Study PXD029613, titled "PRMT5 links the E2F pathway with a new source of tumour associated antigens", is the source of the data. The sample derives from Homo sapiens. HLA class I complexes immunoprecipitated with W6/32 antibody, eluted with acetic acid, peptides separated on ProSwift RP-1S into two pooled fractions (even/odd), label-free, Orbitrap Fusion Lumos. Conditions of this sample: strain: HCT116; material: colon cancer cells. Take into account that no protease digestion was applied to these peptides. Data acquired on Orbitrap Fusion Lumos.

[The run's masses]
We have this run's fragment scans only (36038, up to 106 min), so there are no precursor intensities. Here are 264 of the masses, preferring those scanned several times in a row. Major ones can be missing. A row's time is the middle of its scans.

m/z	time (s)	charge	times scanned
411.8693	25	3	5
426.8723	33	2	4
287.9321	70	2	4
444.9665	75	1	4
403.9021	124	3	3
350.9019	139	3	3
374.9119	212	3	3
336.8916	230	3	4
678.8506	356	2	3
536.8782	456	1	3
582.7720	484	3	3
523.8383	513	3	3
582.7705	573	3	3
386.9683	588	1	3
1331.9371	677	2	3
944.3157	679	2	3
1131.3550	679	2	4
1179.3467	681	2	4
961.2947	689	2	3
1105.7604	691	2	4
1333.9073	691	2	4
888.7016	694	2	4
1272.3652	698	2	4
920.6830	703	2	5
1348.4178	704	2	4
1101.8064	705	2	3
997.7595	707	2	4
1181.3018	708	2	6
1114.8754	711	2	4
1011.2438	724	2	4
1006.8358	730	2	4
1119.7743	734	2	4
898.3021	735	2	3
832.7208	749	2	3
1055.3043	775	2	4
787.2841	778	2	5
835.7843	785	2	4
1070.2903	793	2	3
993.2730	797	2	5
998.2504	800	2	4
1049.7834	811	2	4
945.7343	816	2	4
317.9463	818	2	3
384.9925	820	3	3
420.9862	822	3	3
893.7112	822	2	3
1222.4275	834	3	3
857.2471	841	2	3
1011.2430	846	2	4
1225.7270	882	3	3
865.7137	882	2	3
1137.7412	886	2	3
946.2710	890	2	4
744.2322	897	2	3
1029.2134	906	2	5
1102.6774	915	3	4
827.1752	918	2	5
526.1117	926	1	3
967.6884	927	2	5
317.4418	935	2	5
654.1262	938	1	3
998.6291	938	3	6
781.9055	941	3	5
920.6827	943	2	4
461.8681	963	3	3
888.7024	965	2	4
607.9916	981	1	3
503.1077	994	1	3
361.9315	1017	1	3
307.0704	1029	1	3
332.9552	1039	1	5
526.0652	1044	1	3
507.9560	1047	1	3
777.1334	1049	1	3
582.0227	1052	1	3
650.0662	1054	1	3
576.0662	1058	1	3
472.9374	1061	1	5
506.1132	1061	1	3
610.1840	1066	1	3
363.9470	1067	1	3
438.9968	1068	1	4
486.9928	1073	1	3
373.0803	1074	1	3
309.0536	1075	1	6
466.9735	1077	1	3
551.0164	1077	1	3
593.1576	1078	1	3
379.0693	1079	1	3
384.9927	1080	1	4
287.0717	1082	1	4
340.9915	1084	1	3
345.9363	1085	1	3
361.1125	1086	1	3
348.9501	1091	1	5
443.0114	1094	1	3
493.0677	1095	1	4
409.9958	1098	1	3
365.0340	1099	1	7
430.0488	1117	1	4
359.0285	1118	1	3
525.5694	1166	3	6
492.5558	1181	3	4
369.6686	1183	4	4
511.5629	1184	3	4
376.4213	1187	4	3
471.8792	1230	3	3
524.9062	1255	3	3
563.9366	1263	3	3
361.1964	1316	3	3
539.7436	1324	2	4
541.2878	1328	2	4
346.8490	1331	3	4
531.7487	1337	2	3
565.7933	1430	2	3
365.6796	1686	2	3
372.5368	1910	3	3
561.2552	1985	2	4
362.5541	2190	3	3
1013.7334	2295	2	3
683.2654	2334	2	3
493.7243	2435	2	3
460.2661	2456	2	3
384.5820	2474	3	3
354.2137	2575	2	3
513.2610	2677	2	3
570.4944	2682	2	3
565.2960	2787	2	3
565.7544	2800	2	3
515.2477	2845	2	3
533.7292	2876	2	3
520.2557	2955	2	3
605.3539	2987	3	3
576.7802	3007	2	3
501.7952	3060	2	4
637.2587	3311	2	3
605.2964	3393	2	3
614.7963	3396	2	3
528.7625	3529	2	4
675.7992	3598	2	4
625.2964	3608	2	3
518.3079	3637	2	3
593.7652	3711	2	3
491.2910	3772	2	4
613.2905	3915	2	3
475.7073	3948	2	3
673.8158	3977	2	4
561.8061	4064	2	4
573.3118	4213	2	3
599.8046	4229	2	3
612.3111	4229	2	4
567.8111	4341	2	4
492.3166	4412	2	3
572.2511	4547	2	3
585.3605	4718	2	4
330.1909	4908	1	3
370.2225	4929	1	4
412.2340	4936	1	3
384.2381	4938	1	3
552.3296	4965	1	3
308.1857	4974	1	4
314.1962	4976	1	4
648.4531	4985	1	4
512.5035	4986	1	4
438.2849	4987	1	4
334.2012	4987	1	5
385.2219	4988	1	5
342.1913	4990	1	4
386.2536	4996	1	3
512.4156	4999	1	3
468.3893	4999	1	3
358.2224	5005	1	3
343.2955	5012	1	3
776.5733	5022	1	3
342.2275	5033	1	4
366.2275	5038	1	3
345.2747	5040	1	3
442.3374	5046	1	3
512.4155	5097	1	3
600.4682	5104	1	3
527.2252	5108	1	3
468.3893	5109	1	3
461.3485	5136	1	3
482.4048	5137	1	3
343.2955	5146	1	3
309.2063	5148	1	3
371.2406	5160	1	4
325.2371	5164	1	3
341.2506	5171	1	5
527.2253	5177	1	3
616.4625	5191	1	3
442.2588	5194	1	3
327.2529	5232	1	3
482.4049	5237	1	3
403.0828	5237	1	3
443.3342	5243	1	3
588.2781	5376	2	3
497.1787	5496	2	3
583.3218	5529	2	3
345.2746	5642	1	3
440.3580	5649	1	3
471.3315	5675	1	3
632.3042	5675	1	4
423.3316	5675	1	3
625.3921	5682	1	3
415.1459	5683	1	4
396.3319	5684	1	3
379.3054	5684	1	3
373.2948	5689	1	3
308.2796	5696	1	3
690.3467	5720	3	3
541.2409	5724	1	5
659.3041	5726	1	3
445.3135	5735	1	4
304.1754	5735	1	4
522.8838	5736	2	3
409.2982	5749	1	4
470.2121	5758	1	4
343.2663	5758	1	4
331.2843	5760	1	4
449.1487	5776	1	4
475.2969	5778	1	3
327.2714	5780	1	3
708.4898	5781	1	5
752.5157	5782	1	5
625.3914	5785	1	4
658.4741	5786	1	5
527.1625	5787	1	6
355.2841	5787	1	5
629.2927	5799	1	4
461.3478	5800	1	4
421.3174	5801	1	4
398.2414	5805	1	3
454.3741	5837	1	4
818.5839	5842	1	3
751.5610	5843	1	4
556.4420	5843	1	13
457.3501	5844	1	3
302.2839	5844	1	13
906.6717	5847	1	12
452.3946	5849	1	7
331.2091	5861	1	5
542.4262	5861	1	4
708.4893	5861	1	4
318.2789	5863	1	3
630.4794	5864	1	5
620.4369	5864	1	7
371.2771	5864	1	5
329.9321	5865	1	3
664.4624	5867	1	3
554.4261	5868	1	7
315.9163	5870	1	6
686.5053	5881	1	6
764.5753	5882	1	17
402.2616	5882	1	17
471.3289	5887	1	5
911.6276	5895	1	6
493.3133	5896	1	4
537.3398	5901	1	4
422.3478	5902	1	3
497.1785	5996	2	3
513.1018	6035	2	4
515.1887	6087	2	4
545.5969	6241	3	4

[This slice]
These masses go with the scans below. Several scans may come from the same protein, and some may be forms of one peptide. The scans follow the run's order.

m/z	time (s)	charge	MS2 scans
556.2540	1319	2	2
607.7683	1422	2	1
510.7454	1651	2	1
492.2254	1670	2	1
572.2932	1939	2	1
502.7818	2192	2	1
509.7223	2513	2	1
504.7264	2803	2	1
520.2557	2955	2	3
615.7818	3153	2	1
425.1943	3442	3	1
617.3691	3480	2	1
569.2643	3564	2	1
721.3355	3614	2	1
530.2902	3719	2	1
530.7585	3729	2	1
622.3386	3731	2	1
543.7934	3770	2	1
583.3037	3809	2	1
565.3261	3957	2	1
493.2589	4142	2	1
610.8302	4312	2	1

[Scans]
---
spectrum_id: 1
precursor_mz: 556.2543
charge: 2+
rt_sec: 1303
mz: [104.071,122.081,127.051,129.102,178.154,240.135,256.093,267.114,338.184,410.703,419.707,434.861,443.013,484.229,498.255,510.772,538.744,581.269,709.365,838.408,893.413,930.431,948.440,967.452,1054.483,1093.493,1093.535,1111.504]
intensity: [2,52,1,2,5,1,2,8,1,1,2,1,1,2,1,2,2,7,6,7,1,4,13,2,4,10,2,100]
First choice: GSEEKNERY [0.99]
Assignments:
ion	m/z
b2-H2O+	127.051
b3-H2O+	256.093
y2+	338.184
y6-H2O++	410.703
y6++	419.707
y7++	484.229
y4+	581.269
y5+	709.365
y6+	838.408
b8+	930.431
y7+	967.452
y8+	1054.483
prec+	1111.504

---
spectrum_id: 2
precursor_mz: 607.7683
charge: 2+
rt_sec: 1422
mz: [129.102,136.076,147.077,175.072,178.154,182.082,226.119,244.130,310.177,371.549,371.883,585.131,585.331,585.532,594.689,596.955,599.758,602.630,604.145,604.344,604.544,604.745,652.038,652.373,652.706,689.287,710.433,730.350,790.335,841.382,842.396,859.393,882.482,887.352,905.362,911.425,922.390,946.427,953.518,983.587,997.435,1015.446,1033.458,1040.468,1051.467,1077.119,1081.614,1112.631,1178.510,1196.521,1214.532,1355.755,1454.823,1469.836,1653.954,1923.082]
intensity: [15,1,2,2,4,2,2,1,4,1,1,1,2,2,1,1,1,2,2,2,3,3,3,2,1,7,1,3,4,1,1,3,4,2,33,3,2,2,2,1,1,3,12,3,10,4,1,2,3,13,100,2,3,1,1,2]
First choice: SSEGRGDTDKY [0.99]
Assignments:
ion	m/z
imm Y	136.076
a2+	147.077
b2+	175.072
y1+	182.082
y2+	310.177
b7+	689.287
b8+	790.335
b9-H2O+	887.352
b9+	905.362
y8+	911.425
b10-H2O+	1015.446
b10+	1033.458
y9+	1040.468
prec+	1214.532

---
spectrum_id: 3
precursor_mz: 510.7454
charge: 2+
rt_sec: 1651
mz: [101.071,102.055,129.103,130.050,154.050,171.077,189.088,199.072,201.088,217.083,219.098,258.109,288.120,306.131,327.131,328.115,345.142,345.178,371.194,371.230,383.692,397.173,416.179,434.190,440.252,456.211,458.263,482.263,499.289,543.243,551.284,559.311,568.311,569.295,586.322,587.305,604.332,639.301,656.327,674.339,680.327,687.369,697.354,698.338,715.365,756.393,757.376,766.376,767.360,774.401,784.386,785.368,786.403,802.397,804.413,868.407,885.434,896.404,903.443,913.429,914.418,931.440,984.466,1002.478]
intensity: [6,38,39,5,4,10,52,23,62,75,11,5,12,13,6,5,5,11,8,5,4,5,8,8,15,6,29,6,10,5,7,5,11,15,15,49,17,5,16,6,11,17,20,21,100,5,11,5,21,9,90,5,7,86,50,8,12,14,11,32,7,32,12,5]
First choice: SEKLEQSEA [0.99]
Assignments:
ion	m/z
imm Q	101.071
imm E	102.055
a2+	189.088
b2-H2O+	199.072
y2-H2O+	201.088
b2+	217.083
y2+	219.098
internal EQ	258.109
y3-H2O+	288.120
y3+	306.131
internal EQS-H2O	327.131
internal EQS	345.142
b3+	345.178
internal LEQ	371.194
internal EKL	371.230
y4-H2O+	416.179
y4+	434.190
b4-H2O+	440.252
b4+	458.263
internal KLEQ	499.289
a5+	559.311
b5-H2O+	569.295
b5+	587.305
a6+	687.369
b6-H2O+	697.354
b6-NH3+	698.338
b6+	715.365
a7+	774.401
b7-H2O+	784.386
b7-NH3+	785.368
y7-H2O+	786.403
b7+	802.397
y7+	804.413
a8+	903.443
b8-H2O+	913.429
b8-NH3+	914.418
b8+	931.440

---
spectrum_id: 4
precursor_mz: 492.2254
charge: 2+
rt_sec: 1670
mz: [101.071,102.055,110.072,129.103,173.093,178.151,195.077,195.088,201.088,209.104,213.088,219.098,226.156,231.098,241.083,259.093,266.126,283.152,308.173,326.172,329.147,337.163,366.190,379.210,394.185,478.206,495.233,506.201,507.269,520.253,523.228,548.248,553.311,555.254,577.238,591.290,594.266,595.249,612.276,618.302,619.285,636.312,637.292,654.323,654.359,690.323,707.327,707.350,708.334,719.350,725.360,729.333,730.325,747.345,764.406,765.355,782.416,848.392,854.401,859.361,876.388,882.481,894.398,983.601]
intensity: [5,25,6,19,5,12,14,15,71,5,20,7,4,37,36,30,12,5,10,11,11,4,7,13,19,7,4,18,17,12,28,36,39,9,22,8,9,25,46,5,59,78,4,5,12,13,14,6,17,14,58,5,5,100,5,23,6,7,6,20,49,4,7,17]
First choice: EEIGHAQEA [0.99]
Assignments:
ion	m/z
imm Q	101.071
a1+	102.055
imm H	110.072
internal GH	195.088
y2-H2O+	201.088
internal HA	209.104
y2+	219.098
a2+	231.098
b2-H2O+	241.083
b2+	259.093
internal GHA	266.126
internal IGH	308.173
y3-H2O+	329.147
internal HAQ	337.163
internal IGHA	379.210
internal GHAQ	394.185
b5-H2O+	548.248
y5+	555.254
y6-H2O+	594.266
y6-NH3+	595.249
y6+	612.276
b6-H2O+	619.285
b6+	637.292
y7-H2O+	707.350
y7-NH3+	708.334
y7+	725.360
b7-H2O+	747.345
b7+	765.355
y8+	854.401
b8-H2O+	876.388
b8+	894.398

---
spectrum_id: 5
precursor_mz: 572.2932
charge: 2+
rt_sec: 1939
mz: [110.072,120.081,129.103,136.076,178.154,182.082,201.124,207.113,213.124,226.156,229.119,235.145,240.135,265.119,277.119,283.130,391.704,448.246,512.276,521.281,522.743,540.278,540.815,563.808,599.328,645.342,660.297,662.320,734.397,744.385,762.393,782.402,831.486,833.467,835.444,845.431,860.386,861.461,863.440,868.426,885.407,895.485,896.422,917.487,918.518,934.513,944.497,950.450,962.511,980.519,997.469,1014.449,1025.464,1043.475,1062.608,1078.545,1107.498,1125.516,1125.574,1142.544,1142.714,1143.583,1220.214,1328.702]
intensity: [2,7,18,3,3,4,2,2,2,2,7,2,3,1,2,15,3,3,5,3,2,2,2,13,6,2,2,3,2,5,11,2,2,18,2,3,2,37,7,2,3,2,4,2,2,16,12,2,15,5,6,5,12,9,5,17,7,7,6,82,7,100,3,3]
First choice: NERAKYVTY [0.99]
Assignments:
ion	m/z
imm Y	136.076
y1+	182.082
y2-H2O+	265.119
y2+	283.130
b5+	599.328
a6+	734.397
b6+	762.393
a7+	833.467
b7+	861.461
a8+	934.513
b8-H2O+	944.497
b8+	962.511
prec+	1143.583
Likely also present: KEM(+15.99)EKSFEV, 2+, precursor 571.77. Ions: b5+ 662.320, y7+ 885.407, b7+ 896.422, y8+ 1014.449, b8+ 1025.464

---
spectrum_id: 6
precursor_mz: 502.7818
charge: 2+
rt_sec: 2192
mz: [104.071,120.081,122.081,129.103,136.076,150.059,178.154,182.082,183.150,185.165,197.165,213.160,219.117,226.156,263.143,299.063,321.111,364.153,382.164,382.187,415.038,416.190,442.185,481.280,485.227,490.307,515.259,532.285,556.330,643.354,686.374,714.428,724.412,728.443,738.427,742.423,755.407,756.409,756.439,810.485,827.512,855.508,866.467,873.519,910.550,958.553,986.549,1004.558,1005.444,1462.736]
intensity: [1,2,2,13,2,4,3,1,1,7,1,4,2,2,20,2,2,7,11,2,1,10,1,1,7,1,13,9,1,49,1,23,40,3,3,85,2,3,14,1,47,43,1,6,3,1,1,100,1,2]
First choice: SRGDVKVIM [0.99]
Assignments:
ion	m/z
y1+	150.059
internal VI-CO	185.165
internal VI	213.160
y2+	263.143
b4+	416.190
y4+	490.307
b5+	515.259
b6+	643.354
a7+	714.428
b7-H2O+	724.412
b7+	742.423
a8+	827.512
b8+	855.508
prec+	1004.558

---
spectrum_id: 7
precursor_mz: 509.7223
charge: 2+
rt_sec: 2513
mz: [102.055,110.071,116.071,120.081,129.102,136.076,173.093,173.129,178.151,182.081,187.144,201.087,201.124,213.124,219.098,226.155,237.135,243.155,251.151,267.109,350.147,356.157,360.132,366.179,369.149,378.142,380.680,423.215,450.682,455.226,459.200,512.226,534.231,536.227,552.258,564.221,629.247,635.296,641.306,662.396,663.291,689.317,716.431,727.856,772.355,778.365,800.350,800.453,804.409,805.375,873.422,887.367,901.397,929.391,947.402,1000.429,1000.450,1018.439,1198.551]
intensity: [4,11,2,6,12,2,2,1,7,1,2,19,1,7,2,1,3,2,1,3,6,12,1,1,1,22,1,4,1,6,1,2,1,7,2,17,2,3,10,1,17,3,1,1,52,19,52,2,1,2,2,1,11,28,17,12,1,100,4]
First choice: (-17.03)-QEHWVHEA [0.99]
Assignments:
ion	m/z
imm E	102.055
imm H	110.071
y2-H2O+	201.087
y2+	219.098
internal VH	237.135
internal EH	267.109
a3+	350.147
y3+	356.157
b3-H2O+	360.132
internal VHE	366.179
b3+	378.142
y6-H2O++	380.680
internal HWV	423.215
y4+	455.226
a4+	536.227
internal EHWV	552.258
b4+	564.221
a5+	635.296
y5+	641.306
b5+	663.291
a6+	772.355
y6+	778.365
b6+	800.350
a7+	901.397
b7+	929.391
prec+	1018.439

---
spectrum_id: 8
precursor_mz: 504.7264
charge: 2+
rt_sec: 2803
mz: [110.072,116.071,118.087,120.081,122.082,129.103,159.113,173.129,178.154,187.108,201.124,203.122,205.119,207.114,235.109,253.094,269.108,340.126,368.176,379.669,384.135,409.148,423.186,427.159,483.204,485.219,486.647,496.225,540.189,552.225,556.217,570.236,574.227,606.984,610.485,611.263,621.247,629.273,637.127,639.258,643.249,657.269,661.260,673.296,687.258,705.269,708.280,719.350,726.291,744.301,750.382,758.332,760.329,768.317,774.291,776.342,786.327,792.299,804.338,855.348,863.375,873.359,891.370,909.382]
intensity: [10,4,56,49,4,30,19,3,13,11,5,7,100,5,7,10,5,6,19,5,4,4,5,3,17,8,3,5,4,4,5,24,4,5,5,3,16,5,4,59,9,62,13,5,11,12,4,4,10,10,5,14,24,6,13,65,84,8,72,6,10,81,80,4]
First choice: VMHDSSFSV [0.99]
Assignments:
ion	m/z
imm H	110.072
y1+	118.087
imm F	120.081
y2-H2O+	187.108
a2+	203.122
y2+	205.119
internal SF-CO	207.114
internal SF	235.109
internal HD	253.094
internal MH	269.108
internal HDS	340.126
b3+	368.176
internal MHD	384.135
internal HDSS	427.159
b4+	483.204
b5-H2O+	552.225
b5+	570.236
a6+	629.273
b6-H2O+	639.258
b6+	657.269
y7-H2O+	760.329
a7+	776.342
b7-H2O+	786.327
b7+	804.338
a8+	863.375
b8-H2O+	873.359
b8+	891.370
y8+	909.382

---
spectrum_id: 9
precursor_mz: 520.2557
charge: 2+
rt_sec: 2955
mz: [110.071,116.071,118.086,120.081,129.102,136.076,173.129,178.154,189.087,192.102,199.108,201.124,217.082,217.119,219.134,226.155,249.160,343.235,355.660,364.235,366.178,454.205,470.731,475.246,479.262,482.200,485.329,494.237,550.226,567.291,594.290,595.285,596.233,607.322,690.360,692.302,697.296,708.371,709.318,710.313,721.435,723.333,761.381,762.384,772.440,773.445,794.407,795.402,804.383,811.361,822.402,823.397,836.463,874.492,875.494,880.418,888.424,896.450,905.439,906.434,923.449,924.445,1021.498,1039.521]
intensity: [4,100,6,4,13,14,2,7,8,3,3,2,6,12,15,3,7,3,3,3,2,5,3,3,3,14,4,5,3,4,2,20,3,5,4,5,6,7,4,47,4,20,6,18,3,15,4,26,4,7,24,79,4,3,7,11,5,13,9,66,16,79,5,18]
First choice: SEGAHLDITP [0.99]
Assignments:
ion	m/z
imm H	110.071
y1+	116.071
a2+	189.087
y2-H2O+	199.108
b2+	217.082
y2+	217.119
b7++	355.660
internal HLD	366.178
a5+	454.205
internal HLDI	479.262
b5+	482.200
a6+	567.291
b6+	595.285
b7-H2O+	692.302
b7+	710.313
a8+	795.402
b8+	823.397
a9+	896.450
b9-H2O+	906.434
b9+	924.445

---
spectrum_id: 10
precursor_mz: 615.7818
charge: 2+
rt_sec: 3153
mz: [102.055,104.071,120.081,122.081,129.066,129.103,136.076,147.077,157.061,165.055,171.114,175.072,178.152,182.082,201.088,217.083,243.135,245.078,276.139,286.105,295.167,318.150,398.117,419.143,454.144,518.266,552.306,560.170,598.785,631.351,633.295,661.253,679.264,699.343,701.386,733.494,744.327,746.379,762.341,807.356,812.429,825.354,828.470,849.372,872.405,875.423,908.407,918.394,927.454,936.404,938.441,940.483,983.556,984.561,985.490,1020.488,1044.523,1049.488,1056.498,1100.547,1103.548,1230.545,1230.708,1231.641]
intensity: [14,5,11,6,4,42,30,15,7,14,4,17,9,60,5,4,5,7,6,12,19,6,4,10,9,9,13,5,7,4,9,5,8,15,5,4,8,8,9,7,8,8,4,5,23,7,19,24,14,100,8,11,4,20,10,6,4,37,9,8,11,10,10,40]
First choice: SSEDLM(+15.99)KELY [0.99]
Assignments:
ion	m/z
imm E	102.055
imm Y	136.076
a2+	147.077
b2-H2O+	157.061
b2+	175.072
y1+	182.082
internal SE	217.083
internal EL	243.135
internal ED	245.078
internal M(+15.99)K	276.139
b3-H2O+	286.105
y2+	295.167
b4+	419.143
internal LM(+15.99)KE	518.266
y4+	552.306
b6-H2O+	661.253
b6+	679.264
y5+	699.343
b7+	807.356
y6+	812.429
b8-CH4SO+	872.405
a8+	908.407
b8-H2O+	918.394
y7+	927.454
b8+	936.404
b9-CH4SO+	985.490
b9+	1049.488
y8+	1056.498

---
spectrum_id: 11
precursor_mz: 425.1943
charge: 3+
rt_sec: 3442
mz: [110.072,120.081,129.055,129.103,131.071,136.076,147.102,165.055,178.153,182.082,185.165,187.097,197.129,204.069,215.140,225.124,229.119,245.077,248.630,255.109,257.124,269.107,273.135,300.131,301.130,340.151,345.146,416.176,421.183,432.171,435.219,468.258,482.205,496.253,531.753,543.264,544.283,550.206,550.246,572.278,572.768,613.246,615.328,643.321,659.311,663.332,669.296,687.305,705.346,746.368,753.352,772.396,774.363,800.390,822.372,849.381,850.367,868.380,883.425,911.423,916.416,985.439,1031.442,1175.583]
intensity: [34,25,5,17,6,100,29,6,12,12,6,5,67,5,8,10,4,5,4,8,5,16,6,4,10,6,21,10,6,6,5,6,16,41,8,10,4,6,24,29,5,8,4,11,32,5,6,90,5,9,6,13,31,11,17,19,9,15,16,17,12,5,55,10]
First choice: ELDRFMHYY [0.99]
Assignments:
ion	m/z
imm H	110.072
imm F	120.081
imm Y	136.076
y1+	182.082
a2+	215.140
b2-H2O+	225.124
internal LD	229.119
b4-H2O++	248.630
internal MH	269.107
internal HY-CO	273.135
internal HY	301.130
b3-H2O+	340.151
y2+	345.146
internal FMH	416.176
internal MHY	432.171
internal RFM	435.219
y3+	482.205
b4-H2O+	496.253
internal DRFM	550.246
internal RFMH	572.278
y8++	572.768
y4+	613.246
b5-H2O+	643.321
b6-H2O+	774.363
b7-H2O+	911.423
y6+	916.416
y7+	1031.442

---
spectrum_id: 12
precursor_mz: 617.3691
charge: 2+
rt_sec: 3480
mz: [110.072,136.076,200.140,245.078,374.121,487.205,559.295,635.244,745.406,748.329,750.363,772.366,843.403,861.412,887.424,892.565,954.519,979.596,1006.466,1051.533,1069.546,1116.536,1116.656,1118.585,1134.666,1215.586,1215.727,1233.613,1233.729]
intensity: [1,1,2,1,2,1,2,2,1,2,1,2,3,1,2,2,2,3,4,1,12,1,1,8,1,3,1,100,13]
First choice: RLLEIPAVSHV [0.90]
Assignments:
ion	m/z
imm H	110.072
b8+	892.565
b9+	979.596
b10+	1116.656
prec+	1233.729
Likely also present: DEELLGDGHSY, 2+, precursor 617.76. Ions: b2+ 245.078, b3+ 374.121, b4+ 487.205, y6+ 635.244, y7+ 748.329, y8+ 861.412

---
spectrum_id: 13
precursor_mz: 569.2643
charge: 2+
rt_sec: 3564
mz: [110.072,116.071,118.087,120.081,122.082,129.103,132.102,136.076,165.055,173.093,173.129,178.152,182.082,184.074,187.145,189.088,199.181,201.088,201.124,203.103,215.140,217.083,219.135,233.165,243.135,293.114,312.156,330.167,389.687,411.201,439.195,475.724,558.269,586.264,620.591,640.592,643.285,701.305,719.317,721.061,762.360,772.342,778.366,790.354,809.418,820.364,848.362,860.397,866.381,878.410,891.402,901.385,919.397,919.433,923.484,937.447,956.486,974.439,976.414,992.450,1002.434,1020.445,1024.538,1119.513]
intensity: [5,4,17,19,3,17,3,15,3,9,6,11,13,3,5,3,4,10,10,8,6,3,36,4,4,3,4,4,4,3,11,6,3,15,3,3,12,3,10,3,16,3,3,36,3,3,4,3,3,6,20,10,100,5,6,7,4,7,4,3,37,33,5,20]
First choice: AETHFGFETV [0.99]
Assignments:
ion	m/z
imm H	110.072
y1+	118.087
imm F	120.081
a2+	173.093
b2+	201.088
y2-H2O+	201.124
y2+	219.135
y3-H2O+	330.167
a4+	411.201
b4+	439.195
a5+	558.269
b5+	586.264
b6+	643.285
a7+	762.360
b7-H2O+	772.342
b7+	790.354
a8+	891.402
b8-H2O+	901.385
b8+	919.397
y8-H2O+	919.433
y8+	937.447
a9+	992.450
b9-H2O+	1002.434
b9+	1020.445

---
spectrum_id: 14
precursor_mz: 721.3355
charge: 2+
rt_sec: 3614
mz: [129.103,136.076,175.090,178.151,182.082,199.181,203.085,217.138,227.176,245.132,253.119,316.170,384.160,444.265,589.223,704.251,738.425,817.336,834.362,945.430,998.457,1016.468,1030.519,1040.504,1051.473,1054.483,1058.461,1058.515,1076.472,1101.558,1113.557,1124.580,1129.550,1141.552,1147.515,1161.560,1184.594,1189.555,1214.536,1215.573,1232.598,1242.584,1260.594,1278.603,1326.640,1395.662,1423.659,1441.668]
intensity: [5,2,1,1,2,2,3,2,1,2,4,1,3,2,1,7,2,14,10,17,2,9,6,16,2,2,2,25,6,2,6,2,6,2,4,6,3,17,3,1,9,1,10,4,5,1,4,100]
First choice: DSDRDDLKLMAY [0.99]
Assignments:
ion	m/z
imm Y	136.076
y1+	182.082
y2+	253.119
internal LMA	316.170
y3+	384.160
internal KLMA	444.265
b5+	589.223
b6+	704.251
y6+	738.425
b7+	817.336
b8+	945.430
a9+	1030.519
b9-H2O+	1040.504
b9+	1058.515
y9+	1124.580
a10+	1161.560
b10+	1189.555
a11+	1232.598
b11-H2O+	1242.584
b11+	1260.594
y11+	1326.640
prec+	1441.668

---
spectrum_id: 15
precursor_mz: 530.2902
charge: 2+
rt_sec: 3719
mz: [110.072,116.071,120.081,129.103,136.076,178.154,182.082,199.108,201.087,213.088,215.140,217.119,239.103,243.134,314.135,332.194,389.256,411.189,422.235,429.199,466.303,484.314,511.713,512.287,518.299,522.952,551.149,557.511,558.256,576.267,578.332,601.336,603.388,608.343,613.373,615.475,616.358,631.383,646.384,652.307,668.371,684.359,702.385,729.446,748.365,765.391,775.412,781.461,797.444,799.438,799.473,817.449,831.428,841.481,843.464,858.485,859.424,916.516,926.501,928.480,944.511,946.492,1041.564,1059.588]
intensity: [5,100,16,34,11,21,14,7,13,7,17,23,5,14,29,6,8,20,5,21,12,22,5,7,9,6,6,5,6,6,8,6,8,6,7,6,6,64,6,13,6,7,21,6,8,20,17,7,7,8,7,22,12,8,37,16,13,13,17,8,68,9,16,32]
First choice: LEKLFPDTP [0.99]
Assignments:
ion	m/z
y1+	116.071
imm F	120.081
y2-H2O+	199.108
internal PD	213.088
a2+	215.140
y2+	217.119
b2+	243.134
y3-H2O+	314.135
internal KLF	389.256
y4-H2O+	411.189
b7++	422.235
y4+	429.199
b4-H2O+	466.303
b4+	484.314
internal EKLF	518.299
y5-H2O+	558.256
y5+	576.267
a5+	603.388
b5-H2O+	613.373
b5+	631.383
y7-H2O+	799.438
y7+	817.449
b7+	843.464
a8+	916.516
b8-H2O+	926.501
y8-H2O+	928.480
b8+	944.511
y8+	946.492

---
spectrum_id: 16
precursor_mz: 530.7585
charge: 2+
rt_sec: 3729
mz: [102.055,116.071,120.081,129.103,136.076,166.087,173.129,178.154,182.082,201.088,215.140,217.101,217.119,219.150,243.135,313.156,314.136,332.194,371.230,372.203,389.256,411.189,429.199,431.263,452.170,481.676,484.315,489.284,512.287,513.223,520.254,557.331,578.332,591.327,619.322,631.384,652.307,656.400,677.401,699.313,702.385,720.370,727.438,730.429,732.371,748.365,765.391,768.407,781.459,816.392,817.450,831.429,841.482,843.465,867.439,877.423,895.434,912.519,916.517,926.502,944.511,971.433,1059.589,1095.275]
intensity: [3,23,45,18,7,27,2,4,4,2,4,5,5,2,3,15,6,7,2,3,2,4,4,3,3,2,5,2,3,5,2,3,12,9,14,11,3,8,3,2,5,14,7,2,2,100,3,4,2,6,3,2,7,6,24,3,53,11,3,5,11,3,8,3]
First choice: YERAVEFF [0.99]
Assignments:
ion	m/z
imm E	102.055
imm F	120.081
imm Y	136.076
y1+	166.087
y2+	313.156
b4+	520.254
a5+	591.327
b5+	619.322
a6+	720.370
b6+	748.365
y6+	768.407
a7+	867.439
b7-H2O+	877.423
b7+	895.434
Likely also present: LEKLFPDTP, 2+, precursor 530.29. Ions: y1+ 116.071, y2+ 217.119, b2+ 243.135, b3+ 371.230, y4+ 429.199, b4+ 484.315, b5+ 631.384, y7+ 817.450, b7+ 843.465, b8+ 944.511

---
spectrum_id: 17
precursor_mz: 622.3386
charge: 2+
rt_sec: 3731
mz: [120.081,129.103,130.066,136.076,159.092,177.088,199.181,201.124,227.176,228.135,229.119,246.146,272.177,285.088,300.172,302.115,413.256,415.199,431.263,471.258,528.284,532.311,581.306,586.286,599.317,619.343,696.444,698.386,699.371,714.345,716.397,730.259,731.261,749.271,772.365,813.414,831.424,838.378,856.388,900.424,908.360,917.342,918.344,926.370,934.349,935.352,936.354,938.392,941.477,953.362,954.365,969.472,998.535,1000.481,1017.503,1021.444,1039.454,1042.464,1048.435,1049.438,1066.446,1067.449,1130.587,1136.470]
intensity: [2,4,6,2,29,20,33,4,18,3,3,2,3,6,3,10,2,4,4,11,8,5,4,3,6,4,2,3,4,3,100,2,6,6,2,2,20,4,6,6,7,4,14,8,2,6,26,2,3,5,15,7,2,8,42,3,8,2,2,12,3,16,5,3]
First choice: LLWDPSTGKQV [0.99]
Assignments:
ion	m/z
imm W	159.092
a2+	199.181
b2+	227.176
y2-H2O+	228.135
y2-NH3+	229.119
y2+	246.146
internal LW-CO	272.177
internal LW	300.172
internal WD	302.115
b3+	413.256
internal LWD	415.199
y4+	431.263
internal PSTGK	471.258
b4+	528.284
y5+	532.311
internal PSTGKQ	599.317
y6+	619.343
y7-H2O+	698.386
y7-NH3+	699.371
y7+	716.397
b7+	813.414
y8+	831.424
b9+	998.535
y9-NH3+	1000.481
y9+	1017.503
y10+	1130.587

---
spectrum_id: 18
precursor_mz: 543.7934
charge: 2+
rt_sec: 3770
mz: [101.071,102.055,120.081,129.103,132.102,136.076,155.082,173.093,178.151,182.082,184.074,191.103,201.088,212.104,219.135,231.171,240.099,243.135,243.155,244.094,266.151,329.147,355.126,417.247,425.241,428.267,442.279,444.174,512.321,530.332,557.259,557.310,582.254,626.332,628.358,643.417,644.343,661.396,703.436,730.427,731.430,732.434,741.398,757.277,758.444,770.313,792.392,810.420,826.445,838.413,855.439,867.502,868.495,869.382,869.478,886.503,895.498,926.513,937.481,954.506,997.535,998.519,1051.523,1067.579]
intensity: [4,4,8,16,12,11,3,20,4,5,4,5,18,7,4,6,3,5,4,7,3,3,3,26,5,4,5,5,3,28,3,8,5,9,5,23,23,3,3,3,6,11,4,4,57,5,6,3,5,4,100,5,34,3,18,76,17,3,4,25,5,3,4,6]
First choice: AEQDLIREL [0.99]
Assignments:
ion	m/z
imm Q	101.071
imm E	102.055
y1+	132.102
a2+	173.093
b2+	201.088
y2-H2O+	243.135
internal QD	244.094
b3+	329.147
y3+	417.247
b4+	444.174
y4-H2O+	512.321
y4+	530.332
b5+	557.259
y5+	643.417
y6+	758.444
b7+	826.445
y7-H2O+	868.495
y7-NH3+	869.478
y7+	886.503
b8-H2O+	937.481
y8-H2O+	997.535
y8-NH3+	998.519
Likely also present: KLWESPNVL, 2+, precursor 543.30. Ions: y2+ 231.171, b3+ 428.267, b4+ 557.310, b5+ 644.343, b6+ 741.398, b7+ 855.439, b8+ 954.506

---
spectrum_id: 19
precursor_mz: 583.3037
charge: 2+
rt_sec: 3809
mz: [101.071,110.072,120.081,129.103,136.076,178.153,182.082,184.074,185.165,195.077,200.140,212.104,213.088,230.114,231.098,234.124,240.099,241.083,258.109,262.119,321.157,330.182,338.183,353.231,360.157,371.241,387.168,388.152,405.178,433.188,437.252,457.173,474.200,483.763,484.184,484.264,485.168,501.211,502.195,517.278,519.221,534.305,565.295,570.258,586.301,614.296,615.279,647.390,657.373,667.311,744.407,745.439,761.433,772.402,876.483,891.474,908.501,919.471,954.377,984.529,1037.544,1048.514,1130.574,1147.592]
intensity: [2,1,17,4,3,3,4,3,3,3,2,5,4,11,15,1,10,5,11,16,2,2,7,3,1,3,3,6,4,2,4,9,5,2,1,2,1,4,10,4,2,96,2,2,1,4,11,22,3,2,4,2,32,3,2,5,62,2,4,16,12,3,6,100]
First choice: QEFNLPVRY [0.99]
Assignments:
ion	m/z
a1+	101.071
imm F	120.081
imm Y	136.076
y1+	182.082
a2+	230.114
internal FN-CO	234.124
b2-H2O+	240.099
b2-NH3+	241.083
b2+	258.109
internal FN	262.119
y2-NH3+	321.157
y2+	338.183
internal PVR	353.231
b3-H2O+	387.168
b3-NH3+	388.152
b3+	405.178
y3+	437.252
b8-H2O++	483.763
b4-H2O+	501.211
b4-NH3+	502.195
y4-NH3+	517.278
b4+	519.221
y4+	534.305
b5-H2O+	614.296
b5-NH3+	615.279
y5+	647.390
y6-NH3+	744.407
y6+	761.433
y7-NH3+	891.474
y7+	908.501
b8+	984.529
y8+	1037.544

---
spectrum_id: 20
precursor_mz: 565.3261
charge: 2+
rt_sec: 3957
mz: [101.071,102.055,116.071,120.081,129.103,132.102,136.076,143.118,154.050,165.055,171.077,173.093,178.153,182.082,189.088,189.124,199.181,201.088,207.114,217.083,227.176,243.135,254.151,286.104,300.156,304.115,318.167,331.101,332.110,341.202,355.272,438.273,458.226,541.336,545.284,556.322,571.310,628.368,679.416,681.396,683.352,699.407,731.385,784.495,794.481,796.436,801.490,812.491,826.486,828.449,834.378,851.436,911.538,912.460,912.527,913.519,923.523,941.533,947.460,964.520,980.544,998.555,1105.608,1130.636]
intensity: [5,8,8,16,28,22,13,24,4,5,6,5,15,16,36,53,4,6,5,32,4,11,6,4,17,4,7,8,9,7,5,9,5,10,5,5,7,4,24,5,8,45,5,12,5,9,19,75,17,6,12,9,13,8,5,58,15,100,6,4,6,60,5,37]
First choice: KLLGESALEGI [0.99]
Assignments:
ion	m/z
imm E	102.055
y1+	132.102
internal ES-CO	189.088
y2+	189.124
internal LL-CO	199.181
internal ES	217.083
internal LL	227.176
internal LE	243.135
y3-H2O+	300.156
y3+	318.167
b7-H2O++	341.202
b3+	355.272
b5+	541.336
prec-H2O++	556.322
y6-H2O+	571.310
b6+	628.368
b7-H2O+	681.396
b7+	699.407
a8+	784.495
b8-H2O+	794.481
b8+	812.491
b9-H2O+	923.523
b9+	941.533
b10-H2O+	980.544
b10+	998.555

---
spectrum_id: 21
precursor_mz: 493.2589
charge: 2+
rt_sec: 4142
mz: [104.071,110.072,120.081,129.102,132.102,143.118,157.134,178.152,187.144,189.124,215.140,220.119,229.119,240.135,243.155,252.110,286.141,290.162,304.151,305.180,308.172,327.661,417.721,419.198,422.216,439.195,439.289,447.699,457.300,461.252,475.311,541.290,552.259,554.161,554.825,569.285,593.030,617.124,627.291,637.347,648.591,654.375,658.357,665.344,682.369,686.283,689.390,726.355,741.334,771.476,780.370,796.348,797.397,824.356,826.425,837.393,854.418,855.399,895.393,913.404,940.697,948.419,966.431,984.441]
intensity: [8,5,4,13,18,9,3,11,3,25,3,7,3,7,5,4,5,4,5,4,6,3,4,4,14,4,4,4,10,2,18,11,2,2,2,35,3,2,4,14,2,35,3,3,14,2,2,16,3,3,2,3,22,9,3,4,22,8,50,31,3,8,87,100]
First choice: GLHNFIDGL [0.99]
Assignments:
ion	m/z
imm H	110.072
imm F	120.081
y1+	132.102
a2+	143.118
y2+	189.124
y3-H2O+	286.141
b3-H2O+	290.162
y3+	304.151
b3+	308.172
b8-NH3++	419.198
b4+	422.216
a5+	541.290
b5-NH3+	552.259
b5+	569.285
a6+	654.375
b6-NH3+	665.344
b6+	682.369
b7-NH3+	780.370
b7+	797.397
a8+	826.425
b8-NH3+	837.393
b8+	854.418

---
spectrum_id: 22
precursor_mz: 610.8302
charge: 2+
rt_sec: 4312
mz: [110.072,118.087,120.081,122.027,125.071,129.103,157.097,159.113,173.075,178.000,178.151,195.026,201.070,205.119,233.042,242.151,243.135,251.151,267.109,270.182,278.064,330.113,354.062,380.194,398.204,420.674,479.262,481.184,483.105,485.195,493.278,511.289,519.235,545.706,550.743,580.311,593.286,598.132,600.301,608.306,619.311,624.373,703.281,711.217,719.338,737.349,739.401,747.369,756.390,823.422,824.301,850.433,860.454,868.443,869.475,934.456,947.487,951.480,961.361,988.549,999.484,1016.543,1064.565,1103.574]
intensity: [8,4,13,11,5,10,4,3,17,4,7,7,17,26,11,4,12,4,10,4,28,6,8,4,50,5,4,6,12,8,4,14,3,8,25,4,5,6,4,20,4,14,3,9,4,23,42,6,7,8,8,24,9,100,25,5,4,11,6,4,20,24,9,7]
First choice: GVLQDKDLFSV [0.99]
Assignments:
ion	m/z
y1+	118.087
imm F	120.081
a2+	129.103
b2+	157.097
y2+	205.119
b3+	270.182
b7+	756.390
y7+	823.422
b8+	869.475
y8-NH3+	934.456
y8+	951.480
a9+	988.549
b9+	1016.543
y9+	1064.565
b10+	1103.574

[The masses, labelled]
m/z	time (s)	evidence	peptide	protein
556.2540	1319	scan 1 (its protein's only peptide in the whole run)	GSEEKNERY	ARHGEF7 (rests on one peptide)
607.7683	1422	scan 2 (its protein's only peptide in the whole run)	SSEGRGDTDKY	SCAF1 (rests on one peptide)
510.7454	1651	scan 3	SEKLEQSEA	COPS5
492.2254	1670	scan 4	EEIGHAQEA	UBR2
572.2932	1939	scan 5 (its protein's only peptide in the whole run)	NERAKYVTY	KBTBD2 (rests on one peptide)
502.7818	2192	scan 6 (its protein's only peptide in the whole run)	SRGDVKVIM	PSMC1 (rests on one peptide)
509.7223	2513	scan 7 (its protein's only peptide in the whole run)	(-17.03)-QEHWVHEA	RAI1 (rests on one peptide)
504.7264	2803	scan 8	VMHDSSFSV	ADNP2
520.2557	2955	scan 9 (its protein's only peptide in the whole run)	SEGAHLDITP	NDRG1 (rests on one peptide)
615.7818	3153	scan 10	SSEDLM(+15.99)KELY	GGA1
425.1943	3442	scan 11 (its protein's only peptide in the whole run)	ELDRFMHYY	ANKIB1 (rests on one peptide)
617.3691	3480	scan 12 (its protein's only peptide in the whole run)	RLLEIPAVSHV	ZBTB7A (rests on one peptide)
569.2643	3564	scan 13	AETHFGFETV	COQ5
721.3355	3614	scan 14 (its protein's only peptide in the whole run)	DSDRDDLKLMAY	PAXIP1 (rests on one peptide)
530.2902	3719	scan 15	LEKLFPDTP	ILF3
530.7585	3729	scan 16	YERAVEFF	CRNKL1
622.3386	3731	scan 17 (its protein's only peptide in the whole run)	LLWDPSTGKQV	NLE1 (rests on one peptide)
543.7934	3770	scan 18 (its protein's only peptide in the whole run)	AEQDLIREL	BBS2 (rests on one peptide)
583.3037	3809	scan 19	QEFNLPVRY	GMPPA
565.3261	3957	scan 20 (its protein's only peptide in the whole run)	KLLGESALEGI	DCLRE1A (rests on one peptide)
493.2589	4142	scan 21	GLHNFIDGL	SLC39A14
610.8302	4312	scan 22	GVLQDKDLFSV	UBL7